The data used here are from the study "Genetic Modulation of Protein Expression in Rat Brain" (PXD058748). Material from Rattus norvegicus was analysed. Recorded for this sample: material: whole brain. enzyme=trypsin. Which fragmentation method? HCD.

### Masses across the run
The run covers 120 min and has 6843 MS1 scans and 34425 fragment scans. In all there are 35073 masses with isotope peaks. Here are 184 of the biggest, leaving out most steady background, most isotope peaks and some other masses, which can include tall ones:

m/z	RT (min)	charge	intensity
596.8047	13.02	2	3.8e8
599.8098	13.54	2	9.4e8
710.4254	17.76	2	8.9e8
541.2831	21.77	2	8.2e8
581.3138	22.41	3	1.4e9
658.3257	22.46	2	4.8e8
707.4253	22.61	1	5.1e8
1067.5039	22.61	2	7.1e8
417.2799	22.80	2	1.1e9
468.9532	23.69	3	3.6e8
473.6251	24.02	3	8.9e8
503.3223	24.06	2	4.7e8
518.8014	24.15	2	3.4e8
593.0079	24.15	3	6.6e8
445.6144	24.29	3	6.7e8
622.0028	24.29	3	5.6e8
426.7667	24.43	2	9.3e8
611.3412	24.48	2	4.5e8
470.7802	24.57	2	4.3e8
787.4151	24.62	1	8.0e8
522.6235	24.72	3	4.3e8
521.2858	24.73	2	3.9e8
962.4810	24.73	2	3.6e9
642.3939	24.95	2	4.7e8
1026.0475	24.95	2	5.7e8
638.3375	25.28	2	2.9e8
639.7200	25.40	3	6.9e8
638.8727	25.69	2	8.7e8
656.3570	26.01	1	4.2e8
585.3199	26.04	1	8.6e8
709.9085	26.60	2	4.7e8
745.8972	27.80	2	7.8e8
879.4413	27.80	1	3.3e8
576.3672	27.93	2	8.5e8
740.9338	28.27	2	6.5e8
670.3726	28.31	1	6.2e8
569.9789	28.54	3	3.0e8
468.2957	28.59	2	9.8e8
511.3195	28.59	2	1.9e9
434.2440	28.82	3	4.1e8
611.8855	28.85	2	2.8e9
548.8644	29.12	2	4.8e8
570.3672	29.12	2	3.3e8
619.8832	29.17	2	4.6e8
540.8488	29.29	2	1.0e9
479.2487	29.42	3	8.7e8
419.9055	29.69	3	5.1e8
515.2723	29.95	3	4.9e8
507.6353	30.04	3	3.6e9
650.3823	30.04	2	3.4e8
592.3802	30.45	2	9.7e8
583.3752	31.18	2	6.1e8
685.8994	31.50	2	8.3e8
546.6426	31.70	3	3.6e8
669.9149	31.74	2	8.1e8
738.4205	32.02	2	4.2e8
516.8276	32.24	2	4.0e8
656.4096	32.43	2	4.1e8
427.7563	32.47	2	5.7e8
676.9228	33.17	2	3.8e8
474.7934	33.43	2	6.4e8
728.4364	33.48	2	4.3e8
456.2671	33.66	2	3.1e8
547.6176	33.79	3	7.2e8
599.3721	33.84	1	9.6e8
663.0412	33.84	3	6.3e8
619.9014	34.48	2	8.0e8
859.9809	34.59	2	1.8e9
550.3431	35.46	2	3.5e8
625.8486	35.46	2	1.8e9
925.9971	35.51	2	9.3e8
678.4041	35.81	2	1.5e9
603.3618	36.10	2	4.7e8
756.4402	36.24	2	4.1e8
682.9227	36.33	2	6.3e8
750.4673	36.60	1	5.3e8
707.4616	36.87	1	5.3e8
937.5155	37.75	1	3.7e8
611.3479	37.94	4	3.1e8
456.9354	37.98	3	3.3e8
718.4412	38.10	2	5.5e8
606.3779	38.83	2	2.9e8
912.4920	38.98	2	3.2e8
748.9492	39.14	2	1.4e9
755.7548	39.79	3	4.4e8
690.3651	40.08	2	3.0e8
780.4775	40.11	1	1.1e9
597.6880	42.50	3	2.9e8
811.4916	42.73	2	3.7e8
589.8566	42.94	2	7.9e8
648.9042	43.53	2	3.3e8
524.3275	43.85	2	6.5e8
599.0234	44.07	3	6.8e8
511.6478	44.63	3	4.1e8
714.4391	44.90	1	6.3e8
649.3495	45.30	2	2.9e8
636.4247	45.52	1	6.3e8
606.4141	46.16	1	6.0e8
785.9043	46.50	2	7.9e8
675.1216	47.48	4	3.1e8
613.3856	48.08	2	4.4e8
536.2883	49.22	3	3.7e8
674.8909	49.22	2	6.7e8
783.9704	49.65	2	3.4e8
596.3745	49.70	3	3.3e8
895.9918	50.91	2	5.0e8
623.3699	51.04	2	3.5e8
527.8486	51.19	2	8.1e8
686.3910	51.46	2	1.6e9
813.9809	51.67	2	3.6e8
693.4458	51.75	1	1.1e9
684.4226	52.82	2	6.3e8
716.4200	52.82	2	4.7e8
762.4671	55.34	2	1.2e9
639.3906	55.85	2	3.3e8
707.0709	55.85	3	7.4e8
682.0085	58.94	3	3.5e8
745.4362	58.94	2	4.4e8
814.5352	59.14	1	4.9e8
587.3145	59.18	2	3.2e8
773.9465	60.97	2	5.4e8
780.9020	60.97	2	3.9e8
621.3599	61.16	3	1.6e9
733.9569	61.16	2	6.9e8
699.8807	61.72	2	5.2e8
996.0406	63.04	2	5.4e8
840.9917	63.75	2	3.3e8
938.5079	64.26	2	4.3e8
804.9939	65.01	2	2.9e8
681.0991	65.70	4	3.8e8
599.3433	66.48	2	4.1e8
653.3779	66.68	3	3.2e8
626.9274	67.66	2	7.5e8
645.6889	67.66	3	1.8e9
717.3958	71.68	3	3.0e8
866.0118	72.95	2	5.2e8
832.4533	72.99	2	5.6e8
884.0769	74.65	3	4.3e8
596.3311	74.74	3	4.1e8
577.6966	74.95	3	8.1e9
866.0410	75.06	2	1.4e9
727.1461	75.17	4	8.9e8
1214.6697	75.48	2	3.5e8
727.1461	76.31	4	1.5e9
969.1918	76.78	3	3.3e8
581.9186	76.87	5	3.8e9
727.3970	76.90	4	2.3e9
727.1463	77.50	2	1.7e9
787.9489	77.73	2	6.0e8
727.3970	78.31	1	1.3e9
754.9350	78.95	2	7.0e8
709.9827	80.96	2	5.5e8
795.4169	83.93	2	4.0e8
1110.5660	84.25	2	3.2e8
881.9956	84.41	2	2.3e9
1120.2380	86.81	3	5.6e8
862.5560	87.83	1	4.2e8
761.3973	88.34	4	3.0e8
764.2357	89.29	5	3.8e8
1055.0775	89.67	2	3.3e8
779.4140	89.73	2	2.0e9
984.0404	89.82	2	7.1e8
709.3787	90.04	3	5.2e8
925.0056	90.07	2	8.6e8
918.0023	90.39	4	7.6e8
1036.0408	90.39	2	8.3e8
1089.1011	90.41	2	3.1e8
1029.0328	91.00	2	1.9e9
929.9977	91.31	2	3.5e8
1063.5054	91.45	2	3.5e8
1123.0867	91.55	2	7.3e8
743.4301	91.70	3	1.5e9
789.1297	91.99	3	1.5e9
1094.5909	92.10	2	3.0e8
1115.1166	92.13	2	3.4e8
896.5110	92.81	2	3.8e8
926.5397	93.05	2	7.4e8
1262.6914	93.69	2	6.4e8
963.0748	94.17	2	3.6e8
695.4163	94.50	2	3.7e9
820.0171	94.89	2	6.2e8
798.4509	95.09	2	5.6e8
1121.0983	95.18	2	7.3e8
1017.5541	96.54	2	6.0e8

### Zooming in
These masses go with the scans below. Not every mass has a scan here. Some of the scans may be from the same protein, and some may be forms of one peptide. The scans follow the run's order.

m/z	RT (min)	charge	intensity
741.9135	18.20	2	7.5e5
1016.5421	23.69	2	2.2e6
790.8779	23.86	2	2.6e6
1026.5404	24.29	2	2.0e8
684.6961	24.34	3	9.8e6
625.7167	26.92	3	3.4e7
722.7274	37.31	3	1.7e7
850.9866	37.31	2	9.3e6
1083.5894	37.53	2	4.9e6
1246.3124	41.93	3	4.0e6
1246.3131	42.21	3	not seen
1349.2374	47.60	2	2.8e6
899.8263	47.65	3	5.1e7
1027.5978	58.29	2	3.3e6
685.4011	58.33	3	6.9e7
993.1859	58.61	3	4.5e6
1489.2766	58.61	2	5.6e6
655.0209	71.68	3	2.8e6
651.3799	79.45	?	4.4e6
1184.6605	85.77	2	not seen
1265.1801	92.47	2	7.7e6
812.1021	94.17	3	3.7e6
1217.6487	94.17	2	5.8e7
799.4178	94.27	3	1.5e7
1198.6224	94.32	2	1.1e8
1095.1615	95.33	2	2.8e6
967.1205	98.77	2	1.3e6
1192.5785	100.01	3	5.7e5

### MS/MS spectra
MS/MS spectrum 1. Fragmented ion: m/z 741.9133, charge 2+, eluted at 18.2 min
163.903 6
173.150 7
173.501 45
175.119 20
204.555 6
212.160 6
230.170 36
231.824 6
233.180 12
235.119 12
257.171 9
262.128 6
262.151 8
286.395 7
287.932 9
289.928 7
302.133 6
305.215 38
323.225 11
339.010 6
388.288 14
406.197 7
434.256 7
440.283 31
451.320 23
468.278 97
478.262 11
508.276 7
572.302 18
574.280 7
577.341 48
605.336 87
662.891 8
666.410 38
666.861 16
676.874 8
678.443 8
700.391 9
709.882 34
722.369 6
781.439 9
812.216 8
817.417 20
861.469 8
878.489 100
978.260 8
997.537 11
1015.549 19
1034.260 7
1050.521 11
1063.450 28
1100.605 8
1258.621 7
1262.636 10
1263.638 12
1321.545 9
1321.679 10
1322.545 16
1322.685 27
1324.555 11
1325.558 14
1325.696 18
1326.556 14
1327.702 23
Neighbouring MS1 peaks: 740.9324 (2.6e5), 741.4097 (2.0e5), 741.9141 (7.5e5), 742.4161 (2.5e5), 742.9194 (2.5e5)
Assignments: 235.119 = internal-HP, 305.215 = intact tag, 440.283 = a1, 451.320 = y1, 468.278 = b1, 508.276 = y6²⁺, 577.341 = a2, 605.336 = b2, 666.410 = y3, 781.439 = y4, 817.417 = b4, 861.469 = y5-NH3, 878.489 = y5, 997.537 = y6-H2O, 1015.549 = y6
Best candidate: (tmtpro)-YHPDTNK(tmtpro)
Reliability: 90%
Competing matches: none close

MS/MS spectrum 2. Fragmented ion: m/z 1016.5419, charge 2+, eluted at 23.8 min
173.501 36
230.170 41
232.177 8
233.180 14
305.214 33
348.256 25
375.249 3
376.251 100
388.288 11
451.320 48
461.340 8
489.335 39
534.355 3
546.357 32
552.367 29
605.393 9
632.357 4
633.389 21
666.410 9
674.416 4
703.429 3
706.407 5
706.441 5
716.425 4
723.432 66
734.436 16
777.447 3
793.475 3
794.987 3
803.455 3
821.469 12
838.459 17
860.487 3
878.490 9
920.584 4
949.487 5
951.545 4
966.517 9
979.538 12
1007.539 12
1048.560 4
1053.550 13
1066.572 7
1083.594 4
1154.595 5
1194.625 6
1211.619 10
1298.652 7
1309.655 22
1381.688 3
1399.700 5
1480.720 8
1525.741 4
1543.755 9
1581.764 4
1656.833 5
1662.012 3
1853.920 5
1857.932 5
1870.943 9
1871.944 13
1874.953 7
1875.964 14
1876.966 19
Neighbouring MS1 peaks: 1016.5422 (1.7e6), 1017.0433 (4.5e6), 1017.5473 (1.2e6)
Assignments: 305.214 = intact tag, 348.256 = a1, 376.251 = b1, 451.320 = y1, 461.340 = a2, 489.335 = b2, 534.355 = y2-H2O, 546.357 = b3, 552.367 = y2, 605.393 = a4, 633.389 = b4, 666.410 = y3, 706.407 = y4-NH3, 706.441 = a5, 716.425 = b5-H2O, 723.432 = y4, 734.436 = b5, 793.475 = a6, 803.455 = b6-H2O, 821.469 = b6, 838.459 = y5, 860.487 = b7-H2O, 878.490 = b7, 949.487 = y6-NH3, 951.545 = a8, 966.517 = y6, 979.538 = b8, 1007.539 = p-H2O²⁺, 1048.560 = b9-H2O, 1053.550 = y7, 1066.572 = b9, 1154.595 = y8, 1194.625 = b10, 1211.619 = y9, 1298.652 = y10, 1309.655 = b11, 1381.688 = y11-H2O, 1399.700 = y11, 1480.720 = b13, 1525.741 = y13-H2O, 1543.755 = y13, 1581.764 = b14, 1656.833 = y14
Best candidate: (tmtpro)-ALGSTSGTSQDGNTK(tmtpro)
Reliability: 99%
Competing matches: none close

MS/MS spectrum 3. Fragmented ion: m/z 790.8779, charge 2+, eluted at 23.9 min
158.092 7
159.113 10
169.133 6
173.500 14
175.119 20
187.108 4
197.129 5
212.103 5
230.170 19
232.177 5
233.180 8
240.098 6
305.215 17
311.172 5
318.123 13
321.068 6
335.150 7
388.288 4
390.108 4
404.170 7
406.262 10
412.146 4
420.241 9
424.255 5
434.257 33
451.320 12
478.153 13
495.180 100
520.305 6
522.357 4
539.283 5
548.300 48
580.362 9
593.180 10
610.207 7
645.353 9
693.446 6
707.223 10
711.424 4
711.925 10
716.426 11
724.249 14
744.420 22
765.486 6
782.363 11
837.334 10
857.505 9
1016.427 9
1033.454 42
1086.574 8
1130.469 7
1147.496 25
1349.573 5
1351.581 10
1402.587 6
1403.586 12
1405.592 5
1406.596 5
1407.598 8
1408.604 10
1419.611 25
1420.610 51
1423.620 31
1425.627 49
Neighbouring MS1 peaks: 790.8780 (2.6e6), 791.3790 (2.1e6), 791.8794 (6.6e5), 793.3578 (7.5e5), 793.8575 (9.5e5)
Assignments: 158.092 = y1-NH3, 169.133 = internal-PV-CO, 175.119 = y1, 197.129 = internal-PV, 212.103 = internal-NP, 305.215 = intact tag, 311.172 = internal-NPV, 318.123 = y2-NH3, 321.068 = internal-C(cam)C(cam), 335.150 = y2, 390.108 = internal-NDC(cam), 406.262 = a1, 424.255 = internal-NPVI, 434.257 = b1, 478.153 = y3-NH3, 495.180 = y3, 520.305 = a2, 539.283 = internal-PVIND, 548.300 = b2, 593.180 = y4-NH3, 610.207 = y4, 645.353 = b3, 707.223 = y5-NH3, 716.426 = a4, 724.249 = y5, 744.420 = b4, 782.363 = p-NH3²⁺, 837.334 = y6, 857.505 = b5, 1016.427 = y8-NH3, 1033.454 = y8, 1086.574 = b7, 1130.469 = y9-NH3, 1147.496 = y9
Best candidate: (tmtpro)-ENPVINDC(cam)C(cam)R
Reliability: 99%
Competing matches: none close

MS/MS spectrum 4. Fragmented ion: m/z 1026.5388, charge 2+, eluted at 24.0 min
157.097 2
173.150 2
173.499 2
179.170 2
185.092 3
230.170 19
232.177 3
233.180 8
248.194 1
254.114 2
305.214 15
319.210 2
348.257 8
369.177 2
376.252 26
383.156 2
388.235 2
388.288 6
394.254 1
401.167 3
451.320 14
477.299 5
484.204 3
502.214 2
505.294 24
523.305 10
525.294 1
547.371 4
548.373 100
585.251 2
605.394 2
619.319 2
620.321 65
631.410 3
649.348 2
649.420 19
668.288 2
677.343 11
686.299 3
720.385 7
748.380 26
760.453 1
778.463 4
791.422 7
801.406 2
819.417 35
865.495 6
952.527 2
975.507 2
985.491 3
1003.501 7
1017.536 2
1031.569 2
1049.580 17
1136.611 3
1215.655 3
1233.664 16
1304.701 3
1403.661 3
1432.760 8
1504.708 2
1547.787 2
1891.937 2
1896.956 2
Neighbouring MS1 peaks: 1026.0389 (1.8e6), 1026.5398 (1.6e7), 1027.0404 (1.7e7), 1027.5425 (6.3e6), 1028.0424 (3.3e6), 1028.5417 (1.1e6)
Assignments: 157.097 = internal-PS-CO, 185.092 = internal-PS, 305.214 = intact tag, 348.257 = a1, 369.177 = internal-PSPS, 376.252 = b1, 401.167 = internal-PSSE, 451.320 = y1, 477.299 = a2, 502.214 = internal-PSSET, 505.294 = b2, 525.294 = y7²⁺, 548.373 = y2, 585.251 = internal-PSPSSE, 620.321 = b3, 631.410 = y3-H2O, 649.348 = a4, 649.420 = y3, 677.343 = b4, 720.385 = a5, 748.380 = b5, 760.453 = y4-H2O, 778.463 = y4, 791.422 = a6, 801.406 = b6-H2O, 819.417 = b6, 865.495 = y5, 952.527 = y6, 975.507 = a8, 985.491 = b8-H2O, 1003.501 = b8, 1017.536 = p-H2O²⁺, 1031.569 = y7-H2O, 1049.580 = y7, 1136.611 = y8, 1215.655 = y9-H2O, 1233.664 = y9, 1304.701 = y10, 1403.661 = b12, 1432.760 = y12, 1504.708 = b13, 1547.787 = y13
Best candidate: (tmtpro)-AEDGAAPSPSSETPK(tmtpro)
Reliability: 99%
Competing matches: none close

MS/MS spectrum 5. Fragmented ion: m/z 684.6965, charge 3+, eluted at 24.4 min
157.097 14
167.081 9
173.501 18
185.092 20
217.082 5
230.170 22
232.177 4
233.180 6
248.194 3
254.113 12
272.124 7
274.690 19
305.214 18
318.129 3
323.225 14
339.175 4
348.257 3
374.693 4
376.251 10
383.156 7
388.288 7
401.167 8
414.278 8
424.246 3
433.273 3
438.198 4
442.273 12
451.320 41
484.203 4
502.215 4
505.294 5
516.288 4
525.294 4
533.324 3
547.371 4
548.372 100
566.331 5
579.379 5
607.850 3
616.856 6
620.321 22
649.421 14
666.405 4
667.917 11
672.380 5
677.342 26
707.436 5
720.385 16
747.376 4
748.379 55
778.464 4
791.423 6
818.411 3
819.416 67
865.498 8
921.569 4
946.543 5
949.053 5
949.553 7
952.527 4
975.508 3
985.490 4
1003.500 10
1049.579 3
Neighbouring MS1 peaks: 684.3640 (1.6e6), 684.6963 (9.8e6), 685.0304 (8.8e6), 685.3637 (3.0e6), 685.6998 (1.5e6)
Same neutral mass as scan 4, in a different charge state and at about the same time. Shared peaks include scan 4's y1, y2, y3, y4, y5, y6, y7 and y7²⁺.
Assignments: 157.097 = internal-PS-CO, 167.081 = internal-PS-H2O, 185.092 = internal-PS, 217.082 = internal-SE, 254.113 = internal-SPS-H2O, 272.124 = internal-SPS, 274.690 = y2²⁺, 305.214 = intact tag, 318.129 = internal-SET, 348.257 = a1, 376.251 = b1, 401.167 = internal-PSSE, 424.246 = y5-H2O²⁺, 451.320 = y1, 502.215 = internal-PSSET, 505.294 = b2, 516.288 = y7-H2O²⁺, 525.294 = y7²⁺, 548.372 = y2, 620.321 = b3, 649.421 = y3, 677.342 = b4, 720.385 = a5, 748.379 = b5, 778.464 = y4, 791.423 = a6, 819.416 = b6, 865.498 = y5, 952.527 = y6, 975.508 = a8, 985.490 = b8-H2O, 1003.500 = b8, 1049.579 = y7
Best candidate: (tmtpro)-AEDGAAPSPSSETPK(tmtpro)
Reliability: 99%
Competing matches: none close

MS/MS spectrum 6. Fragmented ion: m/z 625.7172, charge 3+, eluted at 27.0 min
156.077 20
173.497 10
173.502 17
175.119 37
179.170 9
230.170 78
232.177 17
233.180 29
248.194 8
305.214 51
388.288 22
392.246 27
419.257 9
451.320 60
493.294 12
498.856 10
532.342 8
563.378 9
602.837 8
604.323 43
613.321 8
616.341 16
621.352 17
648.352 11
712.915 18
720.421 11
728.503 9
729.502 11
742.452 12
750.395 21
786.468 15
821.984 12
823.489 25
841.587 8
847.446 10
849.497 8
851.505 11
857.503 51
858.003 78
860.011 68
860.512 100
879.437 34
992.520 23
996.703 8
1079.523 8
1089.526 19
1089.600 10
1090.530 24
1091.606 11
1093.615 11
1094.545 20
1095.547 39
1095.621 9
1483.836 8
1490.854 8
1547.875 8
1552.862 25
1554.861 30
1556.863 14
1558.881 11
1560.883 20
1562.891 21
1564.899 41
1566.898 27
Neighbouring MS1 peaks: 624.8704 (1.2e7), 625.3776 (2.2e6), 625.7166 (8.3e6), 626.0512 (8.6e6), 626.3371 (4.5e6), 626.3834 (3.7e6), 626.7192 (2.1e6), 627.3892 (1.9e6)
Assignments: 305.214 = intact tag, 392.246 = b1, 451.320 = y1, 493.294 = b2, 498.856 = y3²⁺, 563.378 = y4²⁺, 621.352 = b4, 712.915 = b8²⁺, 742.452 = y8²⁺, 750.395 = b5, 879.437 = b6, 992.520 = b7, 996.703 = y3
Best candidate: (tmtpro)-STAGEEIK(tmtpro)K(tmtpro)
Reliability: 99%
Competing matches: none close

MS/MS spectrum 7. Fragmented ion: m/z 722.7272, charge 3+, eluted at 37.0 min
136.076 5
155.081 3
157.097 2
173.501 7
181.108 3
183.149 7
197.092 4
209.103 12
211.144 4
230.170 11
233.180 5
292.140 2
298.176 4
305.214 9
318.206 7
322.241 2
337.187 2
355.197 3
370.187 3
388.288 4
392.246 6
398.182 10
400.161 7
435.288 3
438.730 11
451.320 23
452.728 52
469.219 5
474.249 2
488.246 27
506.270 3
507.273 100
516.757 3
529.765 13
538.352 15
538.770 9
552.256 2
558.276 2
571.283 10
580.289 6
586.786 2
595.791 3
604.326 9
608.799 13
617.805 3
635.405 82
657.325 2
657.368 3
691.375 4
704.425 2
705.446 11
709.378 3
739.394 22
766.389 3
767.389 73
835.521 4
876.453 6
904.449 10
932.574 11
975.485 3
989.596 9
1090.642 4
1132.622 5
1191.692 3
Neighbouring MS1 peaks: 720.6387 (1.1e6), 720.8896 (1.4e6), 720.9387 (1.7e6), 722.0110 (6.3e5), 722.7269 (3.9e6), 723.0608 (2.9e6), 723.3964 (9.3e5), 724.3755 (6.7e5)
Assignments: 136.076 = Imm-Y, 155.081 = internal-GP, 181.108 = internal-HA-CO, 183.149 = internal-PL-CO, 209.103 = internal-HA, 211.144 = internal-PL, 298.176 = internal-PLS, 305.214 = intact tag, 318.206 = y3²⁺, 355.197 = internal-GPLS, 392.246 = b1, 398.182 = internal-PYH, 451.320 = y1, 452.728 = b5²⁺, 469.219 = internal-PYHA, 488.246 = b6²⁺, 507.273 = b2, 529.765 = b7-H2O²⁺, 538.352 = y2, 538.770 = b7²⁺, 580.289 = b8-H2O²⁺, 604.326 = b3, 608.799 = b9-H2O²⁺, 617.805 = b9²⁺, 635.405 = y3, 657.325 = b10-H2O²⁺, 704.425 = y4-H2O, 739.394 = a4, 766.389 = b12²⁺, 767.389 = b4, 835.521 = y5, 876.453 = a5, 904.449 = b5, 932.574 = y6, 975.485 = b6, 989.596 = y7, 1090.642 = y8, 1191.692 = y9
Best candidate: (tmtpro)-SDPYHATTGPLSPSK(tmtpro)
Reliability: 99%
Competing matches: none close

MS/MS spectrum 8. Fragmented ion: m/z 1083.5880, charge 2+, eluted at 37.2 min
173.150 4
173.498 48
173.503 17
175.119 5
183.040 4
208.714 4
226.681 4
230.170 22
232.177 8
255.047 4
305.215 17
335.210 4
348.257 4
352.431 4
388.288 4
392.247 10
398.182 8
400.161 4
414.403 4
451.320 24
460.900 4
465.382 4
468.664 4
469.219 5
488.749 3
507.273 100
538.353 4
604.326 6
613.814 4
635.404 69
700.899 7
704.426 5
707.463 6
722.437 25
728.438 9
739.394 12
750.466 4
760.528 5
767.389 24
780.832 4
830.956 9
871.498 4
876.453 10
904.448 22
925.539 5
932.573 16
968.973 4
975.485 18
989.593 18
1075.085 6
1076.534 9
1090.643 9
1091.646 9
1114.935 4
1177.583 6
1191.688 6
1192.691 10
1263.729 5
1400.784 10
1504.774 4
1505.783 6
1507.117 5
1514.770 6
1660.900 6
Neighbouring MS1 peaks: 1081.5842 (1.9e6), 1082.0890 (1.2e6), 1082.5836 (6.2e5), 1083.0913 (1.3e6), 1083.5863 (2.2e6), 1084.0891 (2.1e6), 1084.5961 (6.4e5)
Same neutral mass as scan 7, in a different charge state and at about the same time. Recurring here: that scan's b6, y1, y2, y3, y6, y7, y8 and y9.
Assignments: 305.215 = intact tag, 392.247 = b1, 398.182 = internal-PYH, 451.320 = y1, 469.219 = internal-PYHA, 507.273 = b2, 538.353 = y2, 604.326 = b3, 635.404 = y3, 704.426 = y4-H2O, 722.437 = y4, 739.394 = a4, 767.389 = b4, 876.453 = a5, 904.448 = b5, 932.573 = y6, 975.485 = b6, 989.593 = y7, 1076.534 = b7, 1090.643 = y8, 1091.646 = y8 iso1, 1177.583 = b8, 1191.688 = y9
Best candidate: (tmtpro)-SDPYHATTGPLSPSK(tmtpro)
Reliability: 99%
Competing matches: none close

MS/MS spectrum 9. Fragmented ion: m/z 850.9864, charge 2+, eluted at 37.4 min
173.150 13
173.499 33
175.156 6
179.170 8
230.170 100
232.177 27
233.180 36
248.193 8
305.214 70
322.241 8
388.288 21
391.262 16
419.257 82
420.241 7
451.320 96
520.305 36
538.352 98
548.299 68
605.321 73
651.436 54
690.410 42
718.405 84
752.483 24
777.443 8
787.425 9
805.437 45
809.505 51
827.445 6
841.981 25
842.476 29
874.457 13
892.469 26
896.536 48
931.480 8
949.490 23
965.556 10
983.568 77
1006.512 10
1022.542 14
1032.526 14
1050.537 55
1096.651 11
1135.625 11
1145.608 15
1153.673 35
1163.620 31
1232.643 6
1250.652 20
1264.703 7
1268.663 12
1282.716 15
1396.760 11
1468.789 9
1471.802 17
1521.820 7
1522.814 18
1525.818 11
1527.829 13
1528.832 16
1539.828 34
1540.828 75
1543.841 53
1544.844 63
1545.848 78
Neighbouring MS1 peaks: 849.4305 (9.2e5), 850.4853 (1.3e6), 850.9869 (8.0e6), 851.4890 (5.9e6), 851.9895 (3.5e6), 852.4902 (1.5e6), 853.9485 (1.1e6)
Assignments: 305.214 = intact tag, 391.262 = a1, 419.257 = b1, 451.320 = y1, 520.305 = a2, 538.352 = y2, 548.299 = b2, 605.321 = b3, 651.436 = y3, 690.410 = a4, 718.405 = b4, 752.483 = y4, 777.443 = a5, 787.425 = b5-H2O, 805.437 = b5, 809.505 = y5, 841.981 = p-H2O²⁺, 842.476 = p-NH3²⁺, 874.457 = b6-H2O, 892.469 = b6, 896.536 = y6, 931.480 = b7-H2O, 949.490 = b7, 965.556 = y7-H2O, 983.568 = y7, 1022.542 = a8, 1032.526 = b8-H2O, 1050.537 = b8, 1096.651 = y8, 1135.625 = a9, 1145.608 = b9-H2O, 1153.673 = y9, 1163.620 = b9, 1232.643 = b10-H2O, 1250.652 = b10, 1264.703 = y10-H2O, 1282.716 = y10
Best candidate: (tmtpro)-NEGLSSGTLSK(tmtpro)
Reliability: 99%
Competing matches: none close

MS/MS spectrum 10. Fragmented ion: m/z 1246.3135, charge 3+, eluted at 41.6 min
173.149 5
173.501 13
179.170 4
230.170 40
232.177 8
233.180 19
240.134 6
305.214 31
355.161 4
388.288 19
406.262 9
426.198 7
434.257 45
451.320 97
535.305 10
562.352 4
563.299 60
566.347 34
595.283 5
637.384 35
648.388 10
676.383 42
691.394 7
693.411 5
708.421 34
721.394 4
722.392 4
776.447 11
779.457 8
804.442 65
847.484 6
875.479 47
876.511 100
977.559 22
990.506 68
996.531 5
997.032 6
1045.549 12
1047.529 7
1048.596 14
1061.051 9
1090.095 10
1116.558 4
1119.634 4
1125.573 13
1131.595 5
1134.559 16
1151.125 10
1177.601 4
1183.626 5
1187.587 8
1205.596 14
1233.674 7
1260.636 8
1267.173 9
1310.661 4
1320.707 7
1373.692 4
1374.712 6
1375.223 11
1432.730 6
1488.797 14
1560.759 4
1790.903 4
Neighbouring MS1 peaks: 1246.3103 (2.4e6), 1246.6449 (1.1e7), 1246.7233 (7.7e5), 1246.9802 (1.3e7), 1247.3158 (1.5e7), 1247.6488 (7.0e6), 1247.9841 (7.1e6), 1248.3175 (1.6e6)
Assignments: 240.134 = internal-APA, 305.214 = intact tag, 355.161 = internal-PAAD, 406.262 = a1, 426.198 = internal-PAAAD, 434.257 = b1, 451.320 = y1, 535.305 = a2, 562.352 = internal-K(tmtpro)E, 563.299 = b2, 566.347 = y2, 637.384 = y3, 648.388 = a3, 676.383 = b3, 691.394 = y4-NH3, 708.421 = y4, 776.447 = a4, 779.457 = y5, 804.442 = b4, 847.484 = a5, 875.479 = b5, 876.511 = y6, 977.559 = y7, 1048.596 = y8, 1090.095 = y17²⁺, 1116.558 = b8-NH3, 1119.634 = y9, 1187.587 = b9-NH3, 1233.674 = y11, 1267.173 = y21²⁺, 1320.707 = y12, 1374.712 = y24²⁺, 1375.223 = y24²⁺ iso1, 1488.797 = y14
Best candidate: (tmtpro)-EELQANGSAPAADK(tmtpro)EEPASGGAATPAAADK(tmtpro)
Reliability: 99%
Competing matches: none close

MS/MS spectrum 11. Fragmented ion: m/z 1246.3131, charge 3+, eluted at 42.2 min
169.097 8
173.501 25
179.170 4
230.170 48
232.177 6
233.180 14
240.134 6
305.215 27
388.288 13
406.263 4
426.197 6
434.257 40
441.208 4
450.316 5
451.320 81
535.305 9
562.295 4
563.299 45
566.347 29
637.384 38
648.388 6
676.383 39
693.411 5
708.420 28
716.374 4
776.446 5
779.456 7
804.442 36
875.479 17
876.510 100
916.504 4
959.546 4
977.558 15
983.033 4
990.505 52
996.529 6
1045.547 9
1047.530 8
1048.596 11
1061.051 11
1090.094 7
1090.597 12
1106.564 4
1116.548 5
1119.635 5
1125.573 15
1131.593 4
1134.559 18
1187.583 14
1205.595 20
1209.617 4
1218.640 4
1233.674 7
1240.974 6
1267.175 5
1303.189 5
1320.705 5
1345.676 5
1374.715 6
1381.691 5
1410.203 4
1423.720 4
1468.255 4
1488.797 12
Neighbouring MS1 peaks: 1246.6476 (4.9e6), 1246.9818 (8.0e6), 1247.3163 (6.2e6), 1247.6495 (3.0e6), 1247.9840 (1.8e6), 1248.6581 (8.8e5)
Same precursor as scan 10. Shared peaks include scan 10's y8, y9, y11, y12, y14, y17²⁺, y21²⁺ and y24²⁺.
Assignments: 169.097 = internal-AP, 240.134 = internal-APA, 305.215 = intact tag, 406.263 = a1, 426.197 = internal-PAAAD, 434.257 = b1, 441.208 = internal-PASGGA, 451.320 = y1, 535.305 = a2, 563.299 = b2, 566.347 = y2, 637.384 = y3, 648.388 = a3, 676.383 = b3, 708.420 = y4, 776.446 = a4, 779.456 = y5, 804.442 = b4, 875.479 = b5, 876.510 = y6, 916.504 = internal-PAADK(tmtpro)E, 959.546 = y7-H2O, 977.558 = y7, 1048.596 = y8, 1090.094 = y17²⁺, 1090.597 = y17²⁺ iso1, 1116.548 = b8-NH3, 1119.635 = y9, 1187.583 = b9-NH3, 1218.640 = y20²⁺, 1233.674 = y11, 1267.175 = y21²⁺, 1320.705 = y12, 1374.715 = y24²⁺, 1488.797 = y14
Best candidate: (tmtpro)-EELQANGSAPAADK(tmtpro)EEPASGGAATPAAADK(tmtpro)
Reliability: 99%
Competing matches: none close

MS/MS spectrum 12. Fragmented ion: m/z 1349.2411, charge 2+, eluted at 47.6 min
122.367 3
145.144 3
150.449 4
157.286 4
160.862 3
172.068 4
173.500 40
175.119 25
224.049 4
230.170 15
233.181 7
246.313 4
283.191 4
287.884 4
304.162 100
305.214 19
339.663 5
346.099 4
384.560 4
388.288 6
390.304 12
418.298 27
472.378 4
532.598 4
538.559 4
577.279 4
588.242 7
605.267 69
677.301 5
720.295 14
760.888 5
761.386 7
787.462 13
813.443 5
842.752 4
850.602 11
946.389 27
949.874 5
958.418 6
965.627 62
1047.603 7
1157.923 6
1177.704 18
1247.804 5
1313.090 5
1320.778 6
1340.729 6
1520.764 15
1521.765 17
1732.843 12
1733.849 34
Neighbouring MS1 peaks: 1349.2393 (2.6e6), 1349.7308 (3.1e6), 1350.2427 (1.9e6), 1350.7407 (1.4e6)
Assignments: 175.119 = y1, 304.162 = y2, 305.214 = intact tag, 390.304 = a1, 418.298 = b1, 588.242 = y4-NH3, 605.267 = y4, 720.295 = y5, 760.888 = y10²⁺, 761.386 = y10²⁺ iso1, 787.462 = internal-PDAAK(tmtpro), 850.602 = b2, 946.389 = y7, 965.627 = b3, 1177.704 = b5, 1340.729 = p-NH3²⁺, 1520.764 = y10, 1521.765 = y10 iso1, 1732.843 = y12
Best candidate: (tmtpro)-IK(tmtpro)DPDAAK(tmtpro)PEDWDER
Reliability: 99%
Competing matches: none close

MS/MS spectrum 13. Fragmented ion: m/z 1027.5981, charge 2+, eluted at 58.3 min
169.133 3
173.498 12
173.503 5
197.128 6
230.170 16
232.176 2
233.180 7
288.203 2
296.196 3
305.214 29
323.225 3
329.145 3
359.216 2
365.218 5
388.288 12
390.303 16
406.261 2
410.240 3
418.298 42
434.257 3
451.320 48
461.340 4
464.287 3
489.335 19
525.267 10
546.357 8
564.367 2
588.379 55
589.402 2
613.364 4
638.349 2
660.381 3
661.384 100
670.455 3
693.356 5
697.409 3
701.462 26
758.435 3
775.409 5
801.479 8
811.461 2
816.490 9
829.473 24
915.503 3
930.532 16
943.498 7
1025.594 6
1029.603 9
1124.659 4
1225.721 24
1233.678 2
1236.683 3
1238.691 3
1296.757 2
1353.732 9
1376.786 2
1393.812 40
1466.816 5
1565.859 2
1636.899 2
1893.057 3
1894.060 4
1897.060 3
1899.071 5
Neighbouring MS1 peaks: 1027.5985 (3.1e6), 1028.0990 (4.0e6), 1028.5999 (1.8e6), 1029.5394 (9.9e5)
Assignments: 169.133 = internal-PV-CO, 197.128 = internal-PV, 296.196 = internal-PVV, 305.214 = intact tag, 329.145 = internal-VND, 365.218 = internal-PAPV, 390.303 = a1, 410.240 = internal-PVVN, 418.298 = b1, 451.320 = y1, 461.340 = a2, 464.287 = internal-PAPVV, 489.335 = b2, 525.267 = internal-PVVND, 546.357 = b3, 588.379 = y2, 613.364 = y8²⁺, 638.349 = internal-PVVNDI, 661.384 = b4, 697.409 = y10²⁺, 701.462 = y3, 758.435 = b5, 801.479 = a6, 811.461 = b6-H2O, 816.490 = y4, 829.473 = b6, 930.532 = y5, 1025.594 = b8, 1029.603 = y6, 1124.659 = b9, 1225.721 = y8, 1296.757 = y9, 1353.732 = b11, 1376.786 = y10-NH3, 1393.812 = y10, 1466.816 = b12, 1565.859 = y12, 1636.899 = y13
Best candidate: (tmtpro)-LAGDPAPVVNDIHK(tmtpro)
Reliability: 99%
Competing matches: none close

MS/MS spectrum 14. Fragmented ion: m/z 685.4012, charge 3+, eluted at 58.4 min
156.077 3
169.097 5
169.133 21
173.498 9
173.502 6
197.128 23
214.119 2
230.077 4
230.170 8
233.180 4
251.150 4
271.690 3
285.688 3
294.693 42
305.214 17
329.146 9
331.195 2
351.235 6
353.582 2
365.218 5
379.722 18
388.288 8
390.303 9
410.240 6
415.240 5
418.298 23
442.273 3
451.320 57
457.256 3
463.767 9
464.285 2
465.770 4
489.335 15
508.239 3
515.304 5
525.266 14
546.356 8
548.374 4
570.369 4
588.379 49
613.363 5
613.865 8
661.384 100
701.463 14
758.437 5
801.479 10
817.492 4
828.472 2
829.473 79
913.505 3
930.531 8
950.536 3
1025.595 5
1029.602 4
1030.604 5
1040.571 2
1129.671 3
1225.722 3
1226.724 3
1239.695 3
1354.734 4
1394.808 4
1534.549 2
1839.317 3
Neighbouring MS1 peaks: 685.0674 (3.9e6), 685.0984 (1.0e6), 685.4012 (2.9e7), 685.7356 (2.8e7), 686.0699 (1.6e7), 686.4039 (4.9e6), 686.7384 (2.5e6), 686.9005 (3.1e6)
The same neutral mass as scan 13, at another charge and at about the same time. Recurring here: scan 13's b8, y1, y2, y3, y5, y6, y8 and y8²⁺.
Assignments: 169.097 = internal-PA, 169.133 = internal-PV-CO, 197.128 = internal-PV, 214.119 = internal-VN, 230.077 = internal-ND, 251.150 = internal-IH, 294.693 = y2²⁺, 305.214 = intact tag, 329.146 = internal-VND, 351.235 = y3²⁺, 365.218 = internal-PAPV, 390.303 = a1, 410.240 = internal-PVVN, 418.298 = b1, 451.320 = y1, 457.256 = y5-NH3²⁺, 464.285 = internal-PAPVV, 465.770 = y5²⁺, 489.335 = b2, 515.304 = y6²⁺, 525.266 = internal-PVVND, 546.356 = b3, 570.369 = y2-H2O, 588.379 = y2, 613.363 = y8²⁺, 613.865 = y8²⁺ iso1, 661.384 = b4, 701.463 = y3, 758.437 = b5, 801.479 = a6, 829.473 = b6, 913.505 = y5-NH3, 930.531 = y5, 1025.595 = b8, 1029.602 = y6, 1030.604 = y6 iso1, 1225.722 = y8, 1226.724 = y8 iso1
Best candidate: (tmtpro)-LAGDPAPVVNDIHK(tmtpro)
Reliability: 99%
Competing matches: none close

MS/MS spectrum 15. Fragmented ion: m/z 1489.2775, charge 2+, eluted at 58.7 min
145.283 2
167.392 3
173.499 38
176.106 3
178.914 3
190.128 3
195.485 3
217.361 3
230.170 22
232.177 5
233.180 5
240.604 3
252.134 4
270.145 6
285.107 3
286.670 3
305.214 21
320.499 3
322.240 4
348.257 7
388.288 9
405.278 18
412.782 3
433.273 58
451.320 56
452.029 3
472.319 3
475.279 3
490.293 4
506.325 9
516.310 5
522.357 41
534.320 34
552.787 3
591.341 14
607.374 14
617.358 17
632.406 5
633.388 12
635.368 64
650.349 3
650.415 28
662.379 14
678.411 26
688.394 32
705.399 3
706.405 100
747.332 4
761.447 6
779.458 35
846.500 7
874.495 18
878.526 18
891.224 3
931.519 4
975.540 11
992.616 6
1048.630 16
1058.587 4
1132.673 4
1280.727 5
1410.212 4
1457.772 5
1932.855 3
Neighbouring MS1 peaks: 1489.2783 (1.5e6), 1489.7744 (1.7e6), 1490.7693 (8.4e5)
Assignments: 252.134 = internal-TAP-H2O, 270.145 = internal-TAP, 305.214 = intact tag, 405.278 = a1, 433.273 = b1, 451.320 = y1, 506.325 = a2, 516.310 = b2-H2O, 522.357 = y2, 534.320 = b2, 607.374 = a3, 617.358 = b3-H2O, 632.406 = y3-H2O, 633.388 = y3-NH3, 635.368 = b3, 650.415 = y3, 678.411 = a4, 688.394 = b4-H2O, 706.405 = b4, 761.447 = y4-H2O, 779.458 = y4, 846.500 = a6, 874.495 = b6, 878.526 = y5, 975.540 = b7, 1048.630 = y7, 1058.587 = b8-CH4SO, 1280.727 = y9
Best candidate: (tmtpro)-QTTAPATM(ox)STAASGTTMGLVEQAK(tmtpro)
Reliability: 95%
Competing matches: none close

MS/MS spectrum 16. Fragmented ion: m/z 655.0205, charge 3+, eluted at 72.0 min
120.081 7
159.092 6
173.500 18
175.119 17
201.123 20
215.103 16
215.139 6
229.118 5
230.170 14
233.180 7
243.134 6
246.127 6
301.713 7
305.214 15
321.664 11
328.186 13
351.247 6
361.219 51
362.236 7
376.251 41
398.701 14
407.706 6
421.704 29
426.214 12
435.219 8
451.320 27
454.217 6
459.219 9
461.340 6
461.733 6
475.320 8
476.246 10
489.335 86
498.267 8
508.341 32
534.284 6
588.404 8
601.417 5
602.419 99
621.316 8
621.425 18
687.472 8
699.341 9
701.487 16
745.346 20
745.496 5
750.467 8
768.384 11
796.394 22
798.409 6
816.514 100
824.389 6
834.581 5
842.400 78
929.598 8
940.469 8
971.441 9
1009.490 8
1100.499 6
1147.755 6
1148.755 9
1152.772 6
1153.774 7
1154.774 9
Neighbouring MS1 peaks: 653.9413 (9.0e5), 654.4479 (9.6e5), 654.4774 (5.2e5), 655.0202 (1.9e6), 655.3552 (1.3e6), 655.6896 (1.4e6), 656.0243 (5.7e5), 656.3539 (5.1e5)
Assignments: 120.081 = Imm-F, 305.214 = intact tag, 451.320 = y1, 508.341 = y2, 534.284 = b2, 621.316 = b3, 621.425 = y3, 750.467 = y4, 768.384 = b4, 940.469 = b6, 1100.499 = b7
Best candidate: (tmtpro)-NDSFTAC(cam)IELGK(tmtpro)
Reliability: 90%
Competing matches: none close

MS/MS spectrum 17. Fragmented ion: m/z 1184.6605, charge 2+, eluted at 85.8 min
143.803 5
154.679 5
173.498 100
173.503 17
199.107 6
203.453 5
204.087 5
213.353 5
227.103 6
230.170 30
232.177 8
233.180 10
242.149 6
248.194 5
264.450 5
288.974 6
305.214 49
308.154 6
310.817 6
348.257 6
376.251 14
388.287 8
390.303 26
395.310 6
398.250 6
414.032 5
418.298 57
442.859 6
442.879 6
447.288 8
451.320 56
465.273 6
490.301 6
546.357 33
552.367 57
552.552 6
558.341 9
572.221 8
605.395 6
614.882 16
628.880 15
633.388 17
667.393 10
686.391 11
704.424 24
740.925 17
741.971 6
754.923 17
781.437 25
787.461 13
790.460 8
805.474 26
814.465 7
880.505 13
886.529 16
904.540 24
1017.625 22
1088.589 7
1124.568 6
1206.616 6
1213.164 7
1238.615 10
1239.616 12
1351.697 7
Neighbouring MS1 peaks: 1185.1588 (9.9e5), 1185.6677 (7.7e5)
Assignments: 305.214 = intact tag, 390.303 = a1, 418.298 = b1, 451.320 = y1, 546.357 = b2, 552.367 = y2, 605.395 = a3, 633.388 = b3, 667.393 = y3, 704.424 = b4, 781.437 = y4, 787.461 = b5-H2O, 805.474 = b5, 880.505 = y5, 886.529 = b6-H2O, 904.540 = b6, 1017.625 = b7, 1124.568 = y7, 1238.615 = y8, 1239.616 = y8 iso1, 1351.697 = y9
Best candidate: (tmtpro)-IQSATVLLNEDVNDTK(tmtpro)
Reliability: 99%
Competing matches: none close

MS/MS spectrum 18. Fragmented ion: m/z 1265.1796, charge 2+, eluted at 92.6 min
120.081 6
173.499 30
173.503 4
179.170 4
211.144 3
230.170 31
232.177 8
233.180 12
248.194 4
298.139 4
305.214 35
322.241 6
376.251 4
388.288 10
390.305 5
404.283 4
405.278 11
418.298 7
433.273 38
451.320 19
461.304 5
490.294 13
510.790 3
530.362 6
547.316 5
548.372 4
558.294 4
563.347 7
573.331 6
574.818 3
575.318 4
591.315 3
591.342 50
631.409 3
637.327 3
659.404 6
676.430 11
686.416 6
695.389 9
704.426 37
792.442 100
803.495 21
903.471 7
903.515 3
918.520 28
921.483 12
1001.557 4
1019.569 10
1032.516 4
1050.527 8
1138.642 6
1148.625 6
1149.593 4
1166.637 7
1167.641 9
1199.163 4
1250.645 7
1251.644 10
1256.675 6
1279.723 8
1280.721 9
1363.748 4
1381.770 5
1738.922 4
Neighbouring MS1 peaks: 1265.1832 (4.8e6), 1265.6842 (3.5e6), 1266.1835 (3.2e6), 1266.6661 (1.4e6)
Assignments: 120.081 = Imm-F, 305.214 = intact tag, 405.278 = a1, 433.273 = b1, 490.294 = b2, 530.362 = internal-PK(tmtpro), 563.347 = a3, 573.331 = b3-H2O, 591.342 = b3, 659.404 = internal-EPK(tmtpro), 676.430 = a4, 686.416 = b4-H2O, 695.389 = y3, 704.426 = b4, 792.442 = y4, 803.495 = b5, 903.471 = y5-H2O, 918.520 = b6, 921.483 = y5, 1001.557 = b7-H2O, 1019.569 = b7, 1032.516 = y6-H2O, 1050.527 = y6, 1138.642 = a8, 1148.625 = b8-H2O, 1149.593 = y7, 1166.637 = b8, 1167.641 = b8 iso1, 1250.645 = y8, 1251.644 = y8 iso1, 1256.675 = p-NH3²⁺, 1279.723 = b9, 1280.721 = b9 iso1
Best candidate: (tmtpro)-QGTIVDTFLTVEEPK(tmtpro)ED
Reliability: 99%
Competing matches: none close

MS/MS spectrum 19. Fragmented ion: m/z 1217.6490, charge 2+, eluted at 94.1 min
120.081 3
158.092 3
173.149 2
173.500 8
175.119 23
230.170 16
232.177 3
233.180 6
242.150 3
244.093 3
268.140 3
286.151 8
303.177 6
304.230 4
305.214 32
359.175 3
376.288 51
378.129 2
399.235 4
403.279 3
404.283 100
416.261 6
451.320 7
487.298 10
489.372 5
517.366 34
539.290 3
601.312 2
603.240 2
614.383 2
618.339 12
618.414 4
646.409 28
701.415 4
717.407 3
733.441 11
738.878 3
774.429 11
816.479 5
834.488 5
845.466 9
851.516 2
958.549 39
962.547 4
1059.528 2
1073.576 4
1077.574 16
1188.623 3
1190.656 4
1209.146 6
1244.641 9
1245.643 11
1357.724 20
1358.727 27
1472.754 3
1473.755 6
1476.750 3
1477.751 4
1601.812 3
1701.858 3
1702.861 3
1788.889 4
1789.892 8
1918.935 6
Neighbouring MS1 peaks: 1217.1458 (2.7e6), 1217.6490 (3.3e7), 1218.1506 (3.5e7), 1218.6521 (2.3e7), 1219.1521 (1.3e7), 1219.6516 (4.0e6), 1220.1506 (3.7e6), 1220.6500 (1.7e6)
Assignments: 158.092 = y1-NH3, 175.119 = y1, 242.150 = internal-LQ, 244.093 = internal-QD, 286.151 = y2-NH3, 303.177 = y2, 305.214 = intact tag, 359.175 = internal-AGVM, 376.288 = a1, 399.235 = y3-NH3, 404.283 = b1, 416.261 = y3, 487.298 = y4, 489.372 = a2, 517.366 = b2, 601.312 = y5-NH3, 618.339 = y5, 618.414 = a3, 646.409 = b3, 717.407 = y6, 733.441 = b4, 774.429 = y7, 816.479 = b5-H2O, 834.488 = b5, 845.466 = y8, 958.549 = y9, 962.547 = b6, 1073.576 = y10, 1077.574 = b7, 1190.656 = b8, 1209.146 = p-NH3²⁺, 1244.641 = y12, 1245.643 = y12 iso1, 1357.724 = y13, 1358.727 = y13 iso1, 1472.754 = y14, 1473.755 = y14 iso1, 1476.750 = b11, 1477.751 = b11 iso1, 1701.858 = y16, 1702.861 = y16 iso1, 1788.889 = y17
Best candidate: (tmtpro)-VIESTQDLGNDLAGVMALQR
Reliability: 99%
Competing matches: none close

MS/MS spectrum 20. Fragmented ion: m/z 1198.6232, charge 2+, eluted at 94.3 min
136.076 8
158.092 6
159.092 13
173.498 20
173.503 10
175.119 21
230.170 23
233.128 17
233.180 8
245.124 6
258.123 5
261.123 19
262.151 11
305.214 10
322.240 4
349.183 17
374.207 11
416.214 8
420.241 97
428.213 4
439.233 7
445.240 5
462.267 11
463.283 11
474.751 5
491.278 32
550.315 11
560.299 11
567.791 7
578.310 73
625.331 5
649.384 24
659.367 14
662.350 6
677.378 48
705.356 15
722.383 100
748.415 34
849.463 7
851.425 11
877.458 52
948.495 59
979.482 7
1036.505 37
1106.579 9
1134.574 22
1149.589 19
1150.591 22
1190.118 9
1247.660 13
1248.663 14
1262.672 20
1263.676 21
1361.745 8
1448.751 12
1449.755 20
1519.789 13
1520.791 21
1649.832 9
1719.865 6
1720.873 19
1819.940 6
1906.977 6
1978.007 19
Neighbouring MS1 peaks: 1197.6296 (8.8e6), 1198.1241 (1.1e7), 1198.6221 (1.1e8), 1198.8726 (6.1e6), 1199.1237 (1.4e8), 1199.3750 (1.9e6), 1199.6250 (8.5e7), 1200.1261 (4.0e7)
Assignments: 136.076 = Imm-Y, 158.092 = y1-NH3, 159.092 = Imm-W, 175.119 = y1, 233.128 = internal-PY-CO, 245.124 = y2-NH3, 258.123 = internal-AW, 261.123 = internal-PY, 262.151 = y2, 305.214 = intact tag, 349.183 = y3, 374.207 = internal-PYL, 420.241 = b1, 428.213 = internal-LGQE, 445.240 = y4-NH3, 462.267 = y4, 463.283 = a2, 491.278 = b2, 550.315 = a3, 560.299 = b3-H2O, 578.310 = b3, 625.331 = y5, 649.384 = a4, 659.367 = b4-H2O, 677.378 = b4, 705.356 = y6-NH3, 722.383 = y6, 748.415 = b5, 849.463 = a6, 851.425 = y7, 877.458 = b6, 948.495 = b7, 979.482 = y8, 1036.505 = y9, 1106.579 = a8, 1134.574 = b8, 1149.589 = y10, 1150.591 = y10 iso1, 1190.118 = p-NH3²⁺, 1247.660 = b9, 1248.663 = b9 iso1, 1262.672 = y11, 1263.676 = y11 iso1, 1448.751 = y12, 1449.755 = y12 iso1, 1519.789 = y13, 1520.791 = y13 iso1, 1719.865 = y15
Best candidate: (tmtpro)-DASVAEAWLLGQEPYLSSR
Reliability: 99%
Competing matches: none close

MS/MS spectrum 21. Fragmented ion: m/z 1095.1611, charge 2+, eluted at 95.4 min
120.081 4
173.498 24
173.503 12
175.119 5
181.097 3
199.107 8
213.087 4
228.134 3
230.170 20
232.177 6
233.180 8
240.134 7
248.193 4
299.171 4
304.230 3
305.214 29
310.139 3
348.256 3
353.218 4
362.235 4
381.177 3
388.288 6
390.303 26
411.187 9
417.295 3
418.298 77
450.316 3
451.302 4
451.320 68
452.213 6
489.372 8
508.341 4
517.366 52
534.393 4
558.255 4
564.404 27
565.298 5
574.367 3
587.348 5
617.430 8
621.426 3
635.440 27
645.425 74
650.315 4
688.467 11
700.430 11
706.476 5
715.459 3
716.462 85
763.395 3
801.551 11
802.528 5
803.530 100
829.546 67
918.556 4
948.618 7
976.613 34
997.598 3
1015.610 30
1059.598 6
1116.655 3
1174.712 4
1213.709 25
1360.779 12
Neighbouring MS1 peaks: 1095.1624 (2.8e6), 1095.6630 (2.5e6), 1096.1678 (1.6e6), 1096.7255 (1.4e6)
Assignments: 120.081 = Imm-F, 181.097 = internal-PT-H2O, 199.107 = internal-PT, 213.087 = internal-PD, 228.134 = internal-VQ, 240.134 = internal-PAA, 299.171 = internal-VQA, 305.214 = intact tag, 310.139 = internal-PDP, 353.218 = internal-PAAL, 381.177 = internal-PDPA, 390.303 = a1, 411.187 = internal-PTPD, 418.298 = b1, 451.320 = y1, 452.213 = internal-PDPAA, 489.372 = a2, 517.366 = b2, 564.404 = y2, 565.298 = internal-PDPAAL, 617.430 = a3, 635.440 = y3, 645.425 = b3, 688.467 = y4-H2O, 706.476 = y4, 716.462 = b4, 801.551 = a5, 803.530 = y5, 829.546 = b5, 918.556 = y6, 948.618 = a6, 976.613 = b6, 997.598 = y7-H2O, 1015.610 = y7, 1116.655 = y8, 1174.712 = b8, 1213.709 = y9, 1360.779 = y10
Best candidate: (tmtpro)-LVQAIFPTPDPAALK(tmtpro)
Reliability: 99%
Competing matches: none close

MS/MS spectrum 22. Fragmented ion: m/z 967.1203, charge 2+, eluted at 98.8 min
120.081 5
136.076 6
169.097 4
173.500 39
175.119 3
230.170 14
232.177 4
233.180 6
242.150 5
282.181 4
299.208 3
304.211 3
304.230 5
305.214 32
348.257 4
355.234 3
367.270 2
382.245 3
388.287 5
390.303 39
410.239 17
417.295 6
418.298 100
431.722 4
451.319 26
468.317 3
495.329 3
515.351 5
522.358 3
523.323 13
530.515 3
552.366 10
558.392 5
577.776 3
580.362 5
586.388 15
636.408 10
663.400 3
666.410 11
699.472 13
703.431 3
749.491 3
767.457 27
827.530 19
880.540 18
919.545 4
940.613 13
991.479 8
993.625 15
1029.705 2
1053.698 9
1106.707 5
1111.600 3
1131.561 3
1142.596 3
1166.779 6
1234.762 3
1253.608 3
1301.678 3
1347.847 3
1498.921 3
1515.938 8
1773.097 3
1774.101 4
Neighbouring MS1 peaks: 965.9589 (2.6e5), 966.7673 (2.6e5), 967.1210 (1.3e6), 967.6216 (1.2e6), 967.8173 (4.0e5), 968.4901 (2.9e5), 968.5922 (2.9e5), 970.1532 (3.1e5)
Assignments: 169.097 = internal-PA, 242.150 = internal-LQ, 282.181 = internal-PAL, 305.214 = intact tag, 355.234 = internal-LQI, 390.303 = a1, 410.239 = internal-PALQ, 418.298 = b1, 451.319 = y1, 468.317 = internal-LQIL, 515.351 = b2, 523.323 = internal-PALQI, 552.366 = y2, 558.392 = a3, 586.388 = b3, 636.408 = internal-PALQIL, 666.410 = y3, 699.472 = b4, 767.457 = y4, 827.530 = b5, 880.540 = y5, 940.613 = b6, 993.625 = y6, 1053.698 = b7, 1106.707 = y7, 1166.779 = b8, 1234.762 = y8, 1347.847 = y9, 1498.921 = y11-NH3, 1515.938 = y11
Best candidate: (tmtpro)-LPALQILLTNTK(tmtpro)
Reliability: 99%
Competing matches: none close

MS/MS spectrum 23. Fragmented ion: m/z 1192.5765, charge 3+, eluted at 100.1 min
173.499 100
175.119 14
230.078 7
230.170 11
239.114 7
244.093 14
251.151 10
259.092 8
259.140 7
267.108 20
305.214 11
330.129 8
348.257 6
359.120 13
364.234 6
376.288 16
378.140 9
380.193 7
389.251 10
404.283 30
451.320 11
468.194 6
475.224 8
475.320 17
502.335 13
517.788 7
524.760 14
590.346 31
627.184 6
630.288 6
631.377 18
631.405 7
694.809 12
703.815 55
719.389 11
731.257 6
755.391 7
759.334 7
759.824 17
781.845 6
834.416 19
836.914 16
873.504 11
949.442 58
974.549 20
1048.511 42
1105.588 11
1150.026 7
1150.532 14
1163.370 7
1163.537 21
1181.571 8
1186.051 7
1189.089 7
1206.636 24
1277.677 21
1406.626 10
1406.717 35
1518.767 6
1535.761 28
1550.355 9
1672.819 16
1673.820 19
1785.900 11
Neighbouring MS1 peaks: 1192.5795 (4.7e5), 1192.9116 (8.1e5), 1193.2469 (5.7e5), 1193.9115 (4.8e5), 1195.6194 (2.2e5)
Assignments: 175.119 = y1, 230.078 = internal-DN, 239.114 = internal-HE-CO, 244.093 = internal-NE, 251.151 = internal-LH, 259.092 = internal-EE, 259.140 = y2-NH3, 267.108 = internal-HE, 305.214 = intact tag, 330.129 = internal-DDV, 359.120 = internal-DNE, 364.234 = internal-LLH, 376.288 = a1, 380.193 = internal-LHE, 389.251 = y3, 404.283 = b1, 475.224 = internal-MTIE, 475.320 = b2, 502.335 = y4, 590.346 = b3, 631.377 = y5, 719.389 = b4, 834.416 = b5, 836.914 = y14²⁺, 873.504 = y7, 949.442 = b6, 974.549 = y8, 1048.511 = b7, 1105.588 = y9, 1150.026 = b18²⁺, 1150.532 = b18²⁺ iso1, 1163.537 = b8, 1206.636 = y10, 1277.677 = y11, 1406.626 = b10, 1406.717 = y12, 1535.761 = y13, 1672.819 = y14, 1673.820 = y14 iso1, 1785.900 = y15
Best candidate: (tmtpro)-VADEDDVDNEEAALLHEEATMTIEELLTR
Reliability: 99%
Competing matches: none close

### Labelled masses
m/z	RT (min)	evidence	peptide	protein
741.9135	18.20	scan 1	(tmtpro)-YHPDTNK(tmtpro)	Dnaja3
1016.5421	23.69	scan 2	(tmtpro)-ALGSTSGTSQDGNTK(tmtpro)	Trio
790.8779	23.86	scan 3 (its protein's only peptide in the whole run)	(tmtpro)-ENPVINDC(cam)C(cam)R	Tcaf1 (rests on one peptide)
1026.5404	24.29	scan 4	(tmtpro)-AEDGAAPSPSSETPK(tmtpro)	Marcks
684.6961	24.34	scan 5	(tmtpro)-AEDGAAPSPSSETPK(tmtpro)	Marcks
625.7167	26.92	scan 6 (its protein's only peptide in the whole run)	(tmtpro)-STAGEEIK(tmtpro)K(tmtpro)	Sh3kbp1 (rests on one peptide)
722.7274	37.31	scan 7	(tmtpro)-SDPYHATTGPLSPSK(tmtpro)	Gja1
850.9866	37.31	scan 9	(tmtpro)-NEGLSSGTLSK(tmtpro)	Trio
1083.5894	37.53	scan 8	(tmtpro)-SDPYHATTGPLSPSK(tmtpro)	Gja1
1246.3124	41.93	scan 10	(tmtpro)-EELQANGSAPAADK(tmtpro)EEPASGGAATPAAADK(tmtpro)	Marcks
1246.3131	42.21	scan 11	(tmtpro)-EELQANGSAPAADK(tmtpro)EEPASGGAATPAAADK(tmtpro)	Marcks
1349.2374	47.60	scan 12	(tmtpro)-IK(tmtpro)DPDAAK(tmtpro)PEDWDER	Calr
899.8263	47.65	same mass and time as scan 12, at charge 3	(tmtpro)-IK(tmtpro)DPDAAK(tmtpro)PEDWDER	Calr
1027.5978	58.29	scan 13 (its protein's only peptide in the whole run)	(tmtpro)-LAGDPAPVVNDIHK(tmtpro)	Dag1 (rests on one peptide)
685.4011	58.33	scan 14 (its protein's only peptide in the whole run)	(tmtpro)-LAGDPAPVVNDIHK(tmtpro)	Dag1 (rests on one peptide)
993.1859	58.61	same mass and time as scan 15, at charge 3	(tmtpro)-QTTAPATM(ox)STAASGTTMGLVEQAK(tmtpro)	Camk2b
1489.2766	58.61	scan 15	(tmtpro)-QTTAPATM(ox)STAASGTTMGLVEQAK(tmtpro)	Camk2b
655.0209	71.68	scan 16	(tmtpro)-NDSFTAC(cam)IELGK(tmtpro)	Sptbn1
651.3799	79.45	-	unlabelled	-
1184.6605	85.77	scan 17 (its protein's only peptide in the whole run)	(tmtpro)-IQSATVLLNEDVNDTK(tmtpro)	Fbxo22 (rests on one peptide)
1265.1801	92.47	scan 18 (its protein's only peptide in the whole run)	(tmtpro)-QGTIVDTFLTVEEPK(tmtpro)ED	Dbndd1 (rests on one peptide)
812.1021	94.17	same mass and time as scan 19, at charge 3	(tmtpro)-VIESTQDLGNDLAGVMALQR	Sptbn1
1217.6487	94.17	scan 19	(tmtpro)-VIESTQDLGNDLAGVMALQR	Sptbn1
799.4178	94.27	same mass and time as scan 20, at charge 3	(tmtpro)-DASVAEAWLLGQEPYLSSR	Sptbn1
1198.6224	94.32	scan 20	(tmtpro)-DASVAEAWLLGQEPYLSSR	Sptbn1
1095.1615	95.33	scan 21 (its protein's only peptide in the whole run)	(tmtpro)-LVQAIFPTPDPAALK(tmtpro)	Crebbp (rests on one peptide)
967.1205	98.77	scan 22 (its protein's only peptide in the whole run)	(tmtpro)-LPALQILLTNTK(tmtpro)	Mvk (rests on one peptide)
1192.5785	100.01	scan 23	(tmtpro)-VADEDDVDNEEAALLHEEATMTIEELLTR	Ppm1g

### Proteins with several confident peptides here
- Scans 2 and 9: 2 peptides of Triple functional domain protein (Trio, F1M0Z1). These scans cover residues 1836-1846 and 2425-2439 of its 3100 residues.
- Scans 4, 5, 10 and 11: 2 peptides of Myristoylated alanine-rich C-kinase substrate (Marcks, P30009). These scans cover residues 56-85 and 131-145 of its 309 residues.
- Scans 16, 19 and 20: 3 peptides of Spectrin beta chain (Sptbn1, A6JQC5). These scans cover residues 977-996, 1964-1975 and 2025-2043 of its 2363 residues.